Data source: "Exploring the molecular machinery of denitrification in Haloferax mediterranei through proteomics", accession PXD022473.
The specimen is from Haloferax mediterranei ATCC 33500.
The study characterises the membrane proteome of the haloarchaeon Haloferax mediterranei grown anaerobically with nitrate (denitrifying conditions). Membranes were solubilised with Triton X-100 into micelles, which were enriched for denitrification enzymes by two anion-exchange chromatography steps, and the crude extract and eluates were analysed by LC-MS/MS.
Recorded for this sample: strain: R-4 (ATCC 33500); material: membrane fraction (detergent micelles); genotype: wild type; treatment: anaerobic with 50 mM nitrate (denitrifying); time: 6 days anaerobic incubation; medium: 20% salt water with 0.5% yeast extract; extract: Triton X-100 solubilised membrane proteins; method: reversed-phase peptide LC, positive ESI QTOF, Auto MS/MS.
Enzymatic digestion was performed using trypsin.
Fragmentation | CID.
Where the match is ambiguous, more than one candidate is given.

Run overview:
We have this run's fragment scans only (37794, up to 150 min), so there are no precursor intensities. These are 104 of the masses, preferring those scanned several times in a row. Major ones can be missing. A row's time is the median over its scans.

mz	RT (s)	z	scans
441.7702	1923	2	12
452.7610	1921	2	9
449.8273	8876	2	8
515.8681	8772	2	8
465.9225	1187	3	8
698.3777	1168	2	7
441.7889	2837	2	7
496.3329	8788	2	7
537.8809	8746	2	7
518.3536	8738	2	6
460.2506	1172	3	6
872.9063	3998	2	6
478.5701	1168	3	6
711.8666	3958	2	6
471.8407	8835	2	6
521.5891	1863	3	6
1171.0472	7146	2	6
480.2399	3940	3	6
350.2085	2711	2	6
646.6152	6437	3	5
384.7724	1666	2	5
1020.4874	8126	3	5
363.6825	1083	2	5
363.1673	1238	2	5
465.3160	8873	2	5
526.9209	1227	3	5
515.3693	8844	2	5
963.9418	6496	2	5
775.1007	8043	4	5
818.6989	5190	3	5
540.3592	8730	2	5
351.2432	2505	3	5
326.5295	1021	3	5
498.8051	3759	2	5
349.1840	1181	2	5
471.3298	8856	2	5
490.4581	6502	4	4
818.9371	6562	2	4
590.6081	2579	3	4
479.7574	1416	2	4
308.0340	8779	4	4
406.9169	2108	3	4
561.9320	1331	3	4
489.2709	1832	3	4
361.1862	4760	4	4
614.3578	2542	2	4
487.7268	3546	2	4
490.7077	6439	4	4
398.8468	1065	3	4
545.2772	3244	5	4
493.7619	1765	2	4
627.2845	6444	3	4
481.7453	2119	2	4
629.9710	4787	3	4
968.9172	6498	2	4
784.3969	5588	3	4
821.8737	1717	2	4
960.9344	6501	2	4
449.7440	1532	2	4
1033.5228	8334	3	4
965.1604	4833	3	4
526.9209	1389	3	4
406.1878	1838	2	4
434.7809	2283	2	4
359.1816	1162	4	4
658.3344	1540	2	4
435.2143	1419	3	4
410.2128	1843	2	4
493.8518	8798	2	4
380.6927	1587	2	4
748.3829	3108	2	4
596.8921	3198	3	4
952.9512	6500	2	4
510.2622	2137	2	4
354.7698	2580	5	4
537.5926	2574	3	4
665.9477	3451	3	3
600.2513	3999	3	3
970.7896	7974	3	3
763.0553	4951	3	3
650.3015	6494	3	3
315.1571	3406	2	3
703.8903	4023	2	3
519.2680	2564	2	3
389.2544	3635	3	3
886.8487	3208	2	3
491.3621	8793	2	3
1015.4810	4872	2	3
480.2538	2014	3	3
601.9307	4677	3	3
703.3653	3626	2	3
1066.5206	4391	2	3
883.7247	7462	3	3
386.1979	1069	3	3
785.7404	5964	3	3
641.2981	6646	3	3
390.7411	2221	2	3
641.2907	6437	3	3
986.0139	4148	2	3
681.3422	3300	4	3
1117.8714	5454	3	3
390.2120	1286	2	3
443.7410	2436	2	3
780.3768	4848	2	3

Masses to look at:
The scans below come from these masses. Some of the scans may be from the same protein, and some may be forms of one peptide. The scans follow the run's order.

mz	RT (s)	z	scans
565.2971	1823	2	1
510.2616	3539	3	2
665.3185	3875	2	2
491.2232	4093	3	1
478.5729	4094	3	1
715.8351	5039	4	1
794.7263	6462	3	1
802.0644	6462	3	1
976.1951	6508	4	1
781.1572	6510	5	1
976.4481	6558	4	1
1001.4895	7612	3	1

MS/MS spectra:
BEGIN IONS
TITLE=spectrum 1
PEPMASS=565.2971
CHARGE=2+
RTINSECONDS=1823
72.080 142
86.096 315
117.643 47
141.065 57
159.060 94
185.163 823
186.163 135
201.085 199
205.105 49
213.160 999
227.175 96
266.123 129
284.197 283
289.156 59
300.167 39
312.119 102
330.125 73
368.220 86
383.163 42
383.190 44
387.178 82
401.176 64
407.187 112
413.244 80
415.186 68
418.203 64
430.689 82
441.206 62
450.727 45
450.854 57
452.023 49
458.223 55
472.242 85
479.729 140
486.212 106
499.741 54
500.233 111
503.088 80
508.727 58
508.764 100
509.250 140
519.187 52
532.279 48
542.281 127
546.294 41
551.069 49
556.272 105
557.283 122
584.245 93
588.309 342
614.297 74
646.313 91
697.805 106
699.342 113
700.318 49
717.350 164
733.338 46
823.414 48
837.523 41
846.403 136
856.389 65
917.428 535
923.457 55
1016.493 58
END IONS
Best match: LVAEEGIENR
Reliability: 99%
Other contenders: none found
Protein: Alanine--glyoxylate aminotransferase family protein (HFX_2689, I3R807)
Annotation:
213.160: b2+
185.163: a2+
917.428: y8+
588.309: y5+
86.096: immonium L/I
284.197: b3+
201.085: int AE
717.350: y6+
72.080: immonium V
846.403: y7+
542.281: b5+
699.342: y6-H2O+
500.233: y9-NH3++
413.244: b4+
415.186: y7-NH3++
418.203: y3+
401.176: y3-NH3+
1016.493: y9+
499.741: y9-H2O++
700.318: y6-NH3+
823.414: b8-H2O+

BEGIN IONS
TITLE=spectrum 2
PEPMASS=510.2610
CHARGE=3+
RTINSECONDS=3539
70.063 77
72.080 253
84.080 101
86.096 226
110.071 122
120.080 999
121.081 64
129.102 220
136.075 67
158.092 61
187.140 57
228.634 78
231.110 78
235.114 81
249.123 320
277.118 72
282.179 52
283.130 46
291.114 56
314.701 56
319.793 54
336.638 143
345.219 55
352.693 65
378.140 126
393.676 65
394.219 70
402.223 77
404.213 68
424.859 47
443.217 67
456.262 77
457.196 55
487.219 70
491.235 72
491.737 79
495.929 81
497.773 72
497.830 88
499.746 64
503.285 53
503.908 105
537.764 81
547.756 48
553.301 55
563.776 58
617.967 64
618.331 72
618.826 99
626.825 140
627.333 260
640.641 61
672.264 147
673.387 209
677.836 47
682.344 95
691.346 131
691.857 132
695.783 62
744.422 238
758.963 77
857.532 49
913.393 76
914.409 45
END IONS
Best match: FEEEHLAGLVDAAK
Reliability: 99%
Other contenders: none found
Protein: Cytochrome Fbr (hcpG, I3R3Y9)
Annotation:
120.080: immonium F
249.123: a2+
72.080: immonium V
744.422: y8+
86.096: immonium L/I
129.102: y1-H2O+
673.387: y7+
672.264: b5+
336.638: b5++
626.825: y12++
691.346: y13++
110.071: immonium H
84.080: immonium K-NH3
682.344: y13-H2O++
913.393: b8+
277.118: b2+
404.213: y4+
553.301: y11-H2O++
503.285: y5+

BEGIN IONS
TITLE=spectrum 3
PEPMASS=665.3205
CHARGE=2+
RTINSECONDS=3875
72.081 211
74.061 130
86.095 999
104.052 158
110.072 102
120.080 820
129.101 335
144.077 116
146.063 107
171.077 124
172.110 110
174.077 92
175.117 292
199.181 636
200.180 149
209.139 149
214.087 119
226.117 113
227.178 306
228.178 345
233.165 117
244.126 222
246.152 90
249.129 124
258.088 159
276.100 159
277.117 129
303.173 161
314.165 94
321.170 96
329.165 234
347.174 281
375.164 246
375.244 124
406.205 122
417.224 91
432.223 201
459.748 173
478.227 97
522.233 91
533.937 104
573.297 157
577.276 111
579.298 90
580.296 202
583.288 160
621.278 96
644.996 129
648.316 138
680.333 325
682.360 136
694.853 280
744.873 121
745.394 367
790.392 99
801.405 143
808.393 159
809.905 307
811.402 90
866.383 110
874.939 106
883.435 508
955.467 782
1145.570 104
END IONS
Best match: MSGVFQTFEGAR
Reliability: 99%
Other contenders: none found
Protein: Cytochrome Fbr (hcpG, I3R3Y9)
Annotation:
120.080: immonium F
955.467: y8+
680.333: y6+
175.117: y1+
347.174: a4+
375.164: b4+
244.126: int SGV
72.081: immonium V
432.223: y4+
303.173: y3+
258.088: b3-H2O+
276.100: b3+
808.393: y7+
104.052: immonium M
74.061: immonium T
226.117: int SGV-H2O
790.392: y7-H2O+
478.227: y8++
522.233: b5+
579.298: y5+
246.152: y2+

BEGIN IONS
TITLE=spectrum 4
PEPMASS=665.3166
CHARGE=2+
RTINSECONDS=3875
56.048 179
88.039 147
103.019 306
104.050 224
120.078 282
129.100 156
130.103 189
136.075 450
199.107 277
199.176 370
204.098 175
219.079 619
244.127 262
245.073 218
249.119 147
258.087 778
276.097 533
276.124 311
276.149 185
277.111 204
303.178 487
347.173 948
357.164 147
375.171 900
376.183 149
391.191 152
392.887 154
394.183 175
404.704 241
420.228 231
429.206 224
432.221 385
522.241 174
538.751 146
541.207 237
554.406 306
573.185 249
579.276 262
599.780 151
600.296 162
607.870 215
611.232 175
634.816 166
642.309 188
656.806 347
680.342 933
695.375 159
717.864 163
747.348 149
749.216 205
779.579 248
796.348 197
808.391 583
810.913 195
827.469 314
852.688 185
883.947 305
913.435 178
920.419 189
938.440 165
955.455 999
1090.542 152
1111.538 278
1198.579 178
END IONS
The same precursor as scan 3 and at about the same time. Shared peaks include that scan's b3+, b4+, b5+, y3+, y4+, y6+, y7+ and y8+.
Best match: MSGVFQTFEGAR
Reliability: 99%
Other contenders: none found
Protein: Cytochrome Fbr (hcpG, I3R3Y9)
Annotation:
955.455: y8+
347.173: a4+
680.342: y6+
375.171: b4+
258.087: b3-H2O+
219.079: b2+
808.391: y7+
276.097: b3+
303.178: y3+
432.221: y4+
656.806: parent-NH3++
120.078: immonium F
1111.538: y10+
244.127: int SGV
404.704: y7++
1198.579: y11+
522.241: b5+
938.440: y8-NH3+
357.164: b4-H2O+

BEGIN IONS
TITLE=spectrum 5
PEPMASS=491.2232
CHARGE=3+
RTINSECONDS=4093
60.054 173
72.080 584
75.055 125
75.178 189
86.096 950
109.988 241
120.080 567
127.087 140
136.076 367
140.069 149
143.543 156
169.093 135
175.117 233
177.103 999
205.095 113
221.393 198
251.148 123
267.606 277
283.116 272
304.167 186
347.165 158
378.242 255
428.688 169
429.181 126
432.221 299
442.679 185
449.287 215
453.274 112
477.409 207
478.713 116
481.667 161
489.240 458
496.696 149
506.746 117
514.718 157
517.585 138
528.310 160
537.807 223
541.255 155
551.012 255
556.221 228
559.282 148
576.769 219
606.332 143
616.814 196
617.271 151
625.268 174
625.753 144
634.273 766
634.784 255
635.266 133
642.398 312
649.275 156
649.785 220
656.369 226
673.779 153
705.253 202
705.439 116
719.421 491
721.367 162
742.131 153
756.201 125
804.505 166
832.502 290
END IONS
Best match: none found

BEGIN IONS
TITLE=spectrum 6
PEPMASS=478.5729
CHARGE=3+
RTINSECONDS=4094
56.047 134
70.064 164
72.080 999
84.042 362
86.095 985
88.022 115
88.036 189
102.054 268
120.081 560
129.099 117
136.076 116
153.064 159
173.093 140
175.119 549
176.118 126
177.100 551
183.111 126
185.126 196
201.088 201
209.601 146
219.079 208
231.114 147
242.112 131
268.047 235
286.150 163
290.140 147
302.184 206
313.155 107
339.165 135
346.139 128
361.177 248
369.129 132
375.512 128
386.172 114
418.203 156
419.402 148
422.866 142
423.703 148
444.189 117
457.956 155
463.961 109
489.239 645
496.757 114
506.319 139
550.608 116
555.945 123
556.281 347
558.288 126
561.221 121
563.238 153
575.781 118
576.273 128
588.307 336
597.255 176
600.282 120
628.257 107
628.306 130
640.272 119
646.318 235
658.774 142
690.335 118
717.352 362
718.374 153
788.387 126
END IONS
Best match: GFDAAALAEVGAADR
Reliability: 90%
Other contenders: none found
Protein: Cytochrome Fbr (hcpG, I3R3Y9)
Annotation:
72.080: immonium V
86.095: immonium L/I
489.239: y5+
120.081: immonium F
177.100: a2+
175.119: y1+
717.352: b8+
588.307: y6+
102.054: immonium E
361.177: y3+
646.318: b7+
201.088: int AE
185.126: int AL
173.093: int AE-CO
628.306: b7-H2O+
788.387: y8+
444.189: b5-H2O+

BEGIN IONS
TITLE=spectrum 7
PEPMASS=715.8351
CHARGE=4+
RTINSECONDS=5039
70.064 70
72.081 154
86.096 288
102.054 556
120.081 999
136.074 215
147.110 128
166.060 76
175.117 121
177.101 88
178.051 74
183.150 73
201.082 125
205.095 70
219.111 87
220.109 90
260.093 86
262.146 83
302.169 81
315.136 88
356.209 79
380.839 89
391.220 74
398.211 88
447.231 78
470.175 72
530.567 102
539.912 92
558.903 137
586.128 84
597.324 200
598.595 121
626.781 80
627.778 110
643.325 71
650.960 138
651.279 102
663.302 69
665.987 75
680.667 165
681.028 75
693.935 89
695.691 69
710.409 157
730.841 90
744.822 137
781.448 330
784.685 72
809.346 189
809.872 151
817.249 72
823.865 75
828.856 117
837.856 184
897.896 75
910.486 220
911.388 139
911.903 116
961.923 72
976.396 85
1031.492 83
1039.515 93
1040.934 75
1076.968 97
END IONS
Best match: VHEALEHADHDAYEGFEEALSTYVK
Reliability: 99%
Other contenders: none found
Protein: Cytochrome Fbr (hcpG, I3R3Y9)
Annotation:
120.081: immonium F
102.054: immonium E
781.448: y7+
86.096: immonium L/I
910.486: y8+
136.074: immonium Y
597.324: y5+
809.346: b14++
837.856: b15++
710.409: y6+
72.081: immonium V
911.388: b16++
558.903: b15+++
744.822: b13++
147.110: y1+
828.856: b15-H2O++
627.778: b11++
1039.515: y9+
539.912: b14+++
177.101: int GF-CO
219.111: b4++
302.169: int LST
447.231: y8-NH3++
391.220: y7++
205.095: int GF
663.302: b12++

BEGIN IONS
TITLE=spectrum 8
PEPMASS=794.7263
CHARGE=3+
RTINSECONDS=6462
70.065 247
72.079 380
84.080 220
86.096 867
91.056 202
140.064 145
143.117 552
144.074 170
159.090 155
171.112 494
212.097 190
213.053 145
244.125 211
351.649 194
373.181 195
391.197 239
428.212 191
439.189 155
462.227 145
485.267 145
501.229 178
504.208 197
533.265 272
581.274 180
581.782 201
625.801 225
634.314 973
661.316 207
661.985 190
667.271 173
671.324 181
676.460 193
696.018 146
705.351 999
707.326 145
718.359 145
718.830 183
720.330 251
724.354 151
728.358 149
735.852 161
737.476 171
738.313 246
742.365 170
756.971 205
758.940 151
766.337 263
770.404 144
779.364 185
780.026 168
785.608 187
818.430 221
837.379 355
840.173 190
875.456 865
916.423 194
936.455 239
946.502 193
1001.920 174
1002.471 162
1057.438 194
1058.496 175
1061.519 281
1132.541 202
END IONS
Best match: AVDSMYAVVATAAADAGLATAASER
Reliability: 99%
Other contenders: none found
Protein: Cytochrome Fbr (hcpG, I3R3Y9)
Annotation:
705.351: y7+
634.314: y6+
86.096: immonium L/I
875.456: y9+
143.117: a2+
171.112: b2+
72.079: immonium V
837.379: b8+
1061.519: y11+
533.265: y5+
738.313: b7+
936.455: b9+
391.197: y3+
818.430: y8+
1132.541: y12+
504.208: b5+
373.181: y3-H2O+
946.502: y10+
667.271: b6+
462.227: y4+

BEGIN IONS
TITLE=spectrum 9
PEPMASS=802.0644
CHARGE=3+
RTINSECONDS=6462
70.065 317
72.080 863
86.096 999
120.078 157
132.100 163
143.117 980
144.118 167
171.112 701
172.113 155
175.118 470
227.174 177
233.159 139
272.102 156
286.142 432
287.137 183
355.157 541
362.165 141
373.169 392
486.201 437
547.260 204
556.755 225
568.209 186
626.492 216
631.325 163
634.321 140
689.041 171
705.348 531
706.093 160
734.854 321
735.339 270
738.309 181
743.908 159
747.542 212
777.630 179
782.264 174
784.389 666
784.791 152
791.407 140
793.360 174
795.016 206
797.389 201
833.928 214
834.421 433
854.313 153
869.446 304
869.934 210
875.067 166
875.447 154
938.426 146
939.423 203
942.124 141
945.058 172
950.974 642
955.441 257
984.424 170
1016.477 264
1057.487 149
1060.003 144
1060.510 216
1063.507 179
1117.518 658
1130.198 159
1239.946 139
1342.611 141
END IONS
Against scan 8, the neutral mass is about 22.01 Da heavier. Recurring here: scan 8's b2+, b7+, y6+, y7+ and y9+.
Best match: AVDSMYAVVATAAADAGLATAASER with a sodium ion in place of a proton (+21.982 Da) (unlocalised)
Reliability: 90%
Other contenders: none found
Protein: Cytochrome Fbr (hcpG, I3R3Y9)
Annotation:
86.096: immonium L/I
143.117: a2+
72.080: immonium V
171.112: b2+
784.389: y17++
1117.518: y23++
950.974: y20++
355.157: b4-H2O+
705.348: y7+
175.118: y1+
486.201: b5-H2O+
286.142: b3+
373.169: b4+
734.854: y16++
869.446: y19++
1016.477: y21++
1060.510: y22++ isotope
833.928: y18++
287.137: y2-NH3+
738.309: b7+
172.113: b2+ isotope
875.447: y9+
1060.003: y22++
634.321: y6+

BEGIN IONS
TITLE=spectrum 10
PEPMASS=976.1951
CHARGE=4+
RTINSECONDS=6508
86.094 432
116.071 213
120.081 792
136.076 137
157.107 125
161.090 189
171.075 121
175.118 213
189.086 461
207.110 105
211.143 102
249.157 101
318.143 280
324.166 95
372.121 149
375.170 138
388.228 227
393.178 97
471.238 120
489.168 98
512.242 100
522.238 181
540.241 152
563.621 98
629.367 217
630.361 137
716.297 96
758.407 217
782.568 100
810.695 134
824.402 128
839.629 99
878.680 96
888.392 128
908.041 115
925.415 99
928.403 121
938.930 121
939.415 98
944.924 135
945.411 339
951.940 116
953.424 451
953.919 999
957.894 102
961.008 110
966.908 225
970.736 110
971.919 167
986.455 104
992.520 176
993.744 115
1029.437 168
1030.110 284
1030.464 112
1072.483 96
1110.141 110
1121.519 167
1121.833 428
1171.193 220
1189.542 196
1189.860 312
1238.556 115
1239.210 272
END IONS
Best match: STFGFFEEGAGGYHEALEHADHDLYESFEGALGGVR
Reliability: 90%
Other contenders: none found
Protein: Cytochrome Fbr (hcpG, I3R3Y9)
Annotation:
120.081: immonium F
189.086: b2+
86.094: immonium L/I
945.411: b8+
318.143: b3-H2O+
388.228: y4+
758.407: y8+
629.367: y7+
175.118: y1+
1189.542: y33+++
161.090: a2+
522.238: b5-H2O+
992.520: y10+
971.919: parent-NH3++++
1121.519: y31+++
540.241: b5+
375.170: b4-H2O+
136.076: immonium Y
157.107: y1-H2O+
171.075: b2-H2O+
1238.556: y34+++
970.736: b26+++
986.455: y28+++
393.178: b4+
1072.483: y30+++

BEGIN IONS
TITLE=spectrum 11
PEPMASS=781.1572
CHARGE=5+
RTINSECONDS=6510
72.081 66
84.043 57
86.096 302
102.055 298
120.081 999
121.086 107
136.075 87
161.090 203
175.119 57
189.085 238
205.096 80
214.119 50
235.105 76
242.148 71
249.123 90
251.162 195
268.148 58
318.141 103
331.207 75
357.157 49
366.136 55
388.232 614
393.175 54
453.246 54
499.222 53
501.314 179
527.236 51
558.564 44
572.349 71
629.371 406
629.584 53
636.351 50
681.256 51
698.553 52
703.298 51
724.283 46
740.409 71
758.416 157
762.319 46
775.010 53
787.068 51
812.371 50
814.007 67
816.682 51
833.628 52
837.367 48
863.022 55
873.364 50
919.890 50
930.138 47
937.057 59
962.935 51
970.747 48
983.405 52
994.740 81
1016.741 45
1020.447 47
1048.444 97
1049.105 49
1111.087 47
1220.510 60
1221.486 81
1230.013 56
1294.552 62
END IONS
Same neutral mass as scan 10, in a different charge state and at about the same time. Recurring here: that scan's b2+, b4+, b26+++, y1+, y4+, y7+ and y8+.
Best match: STFGFFEEGAGGYHEALEHADHDLYESFEGALGGVR
Reliability: 90%
Other contenders: none found
Protein: Cytochrome Fbr (hcpG, I3R3Y9)
Annotation:
120.081: immonium F
388.232: y4+
629.371: y7+
86.096: immonium L/I
102.055: immonium E
189.085: b2+
161.090: a2+
251.162: y5++
501.314: y5+
758.416: y8+
121.086: immonium F isotope
318.141: b3-H2O+
249.123: int TF
136.075: immonium Y
205.096: int FG
235.105: int SF
331.207: y3+
740.409: y8-H2O+
242.148: int GAL
572.349: y6+
72.081: immonium V
175.119: y1+
84.043: immonium E-H2O
393.175: b4+
453.246: y9++
214.119: int GGV
873.364: b24+++
970.747: b26+++

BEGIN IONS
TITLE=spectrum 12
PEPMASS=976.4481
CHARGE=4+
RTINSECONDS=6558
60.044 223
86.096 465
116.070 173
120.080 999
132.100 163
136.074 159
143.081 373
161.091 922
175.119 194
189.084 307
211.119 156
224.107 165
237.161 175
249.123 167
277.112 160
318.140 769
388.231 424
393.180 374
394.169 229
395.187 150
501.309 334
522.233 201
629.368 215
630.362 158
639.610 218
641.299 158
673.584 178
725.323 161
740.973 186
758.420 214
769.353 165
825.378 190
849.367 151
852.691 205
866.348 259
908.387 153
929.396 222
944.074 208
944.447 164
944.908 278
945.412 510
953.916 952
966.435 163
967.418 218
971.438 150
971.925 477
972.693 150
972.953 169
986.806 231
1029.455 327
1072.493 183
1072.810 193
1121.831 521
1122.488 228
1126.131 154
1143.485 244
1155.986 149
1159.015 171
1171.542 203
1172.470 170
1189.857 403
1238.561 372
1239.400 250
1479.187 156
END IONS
Best match: STFGFFEEGAGGYHEALEHADHDLYESFEGALGGVR at M+1
Reliability: 90%
Other contenders: none found
Protein: Cytochrome Fbr (hcpG, I3R3Y9)
Annotation:
120.080: immonium F
161.091: a2+
318.140: b3-H2O+
945.412: b8+
971.925: parent-NH3++++
86.096: immonium L/I
388.231: y4+
393.180: b4+
1238.561: y34+++
501.309: y5+
1029.455: y29+++
189.084: b2+
60.044: a1+
629.368: y7+
758.420: y8+
522.233: b5-H2O+
175.119: y1+
1072.493: y30+++
249.123: int TF
136.074: immonium Y
1479.187: y28++

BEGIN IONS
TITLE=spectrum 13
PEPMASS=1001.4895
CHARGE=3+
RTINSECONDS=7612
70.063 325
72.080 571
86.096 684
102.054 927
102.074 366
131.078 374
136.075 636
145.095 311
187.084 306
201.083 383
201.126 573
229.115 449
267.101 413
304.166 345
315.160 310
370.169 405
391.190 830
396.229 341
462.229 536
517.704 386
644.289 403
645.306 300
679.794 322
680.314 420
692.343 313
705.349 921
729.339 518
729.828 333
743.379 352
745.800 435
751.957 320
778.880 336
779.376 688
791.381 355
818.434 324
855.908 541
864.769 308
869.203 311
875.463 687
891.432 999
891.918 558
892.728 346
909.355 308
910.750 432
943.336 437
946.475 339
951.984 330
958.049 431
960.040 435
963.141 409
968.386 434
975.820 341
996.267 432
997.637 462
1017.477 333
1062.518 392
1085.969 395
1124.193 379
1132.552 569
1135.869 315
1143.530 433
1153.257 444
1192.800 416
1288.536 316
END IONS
Best match: TYGQK[Carbamyl]AVDSMYAVVATAAADAGLATAASER
Reliability: 25%
Other contenders: [Carbamyl]-TYGQKAVDSMYAVVATAAADAGLATAASER (prob. 10%); something unlisted (prob. 65%)
Protein: Cytochrome Fbr (hcpG, I3R3Y9), if the peptide is right
Annotation under the best match:
891.432: b17-H2O++
102.054: immonium E
705.349: y7+
391.190: y3+
875.463: y9+
86.096: immonium L/I
136.075: immonium Y
72.080: immonium V
1132.552: y12+
891.918: b17-NH3++
855.908: b16-H2O++
462.229: y4+
729.339: b13++
644.289: b11++
304.166: y2+
778.880: b14++
818.434: y8+
679.794: b12++
692.343: b6+

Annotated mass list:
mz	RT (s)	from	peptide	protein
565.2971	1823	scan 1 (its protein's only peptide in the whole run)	LVAEEGIENR	Alanine--glyoxylate aminotransferase family protein (I3R807) (rests on one peptide)
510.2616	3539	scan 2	FEEEHLAGLVDAAK	hcpG
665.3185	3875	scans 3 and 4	MSGVFQTFEGAR	hcpG
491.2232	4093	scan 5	unknown	-
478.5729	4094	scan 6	GFDAAALAEVGAADR	hcpG
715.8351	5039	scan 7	VHEALEHADHDAYEGFEEALSTYVK	hcpG
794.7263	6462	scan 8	AVDSMYAVVATAAADAGLATAASER	hcpG
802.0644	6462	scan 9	AVDSMYAVVATAAADAGLATAASER, carrying a sodium ion in place of a proton (+21.982 Da) at an undetermined site	hcpG
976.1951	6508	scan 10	STFGFFEEGAGGYHEALEHADHDLYESFEGALGGVR	hcpG
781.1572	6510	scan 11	STFGFFEEGAGGYHEALEHADHDLYESFEGALGGVR	hcpG
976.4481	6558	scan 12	STFGFFEEGAGGYHEALEHADHDLYESFEGALGGVR at M+1	hcpG
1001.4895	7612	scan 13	TYGQK[Carbamyl]AVDSMYAVVATAAADAGLATAASER (only a guess)	hcpG, if the peptide is right

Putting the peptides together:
- Scans 2, 3, 4, 6, 7, 8, 9, 10, 11 and 12: 6 peptides of Cytochrome Fbr (hcpG, I3R3Y9). These scans cover residues 452-465, 508-522, 529-564 and 584-645 of its 818 residues. Scan 13 may belong here too.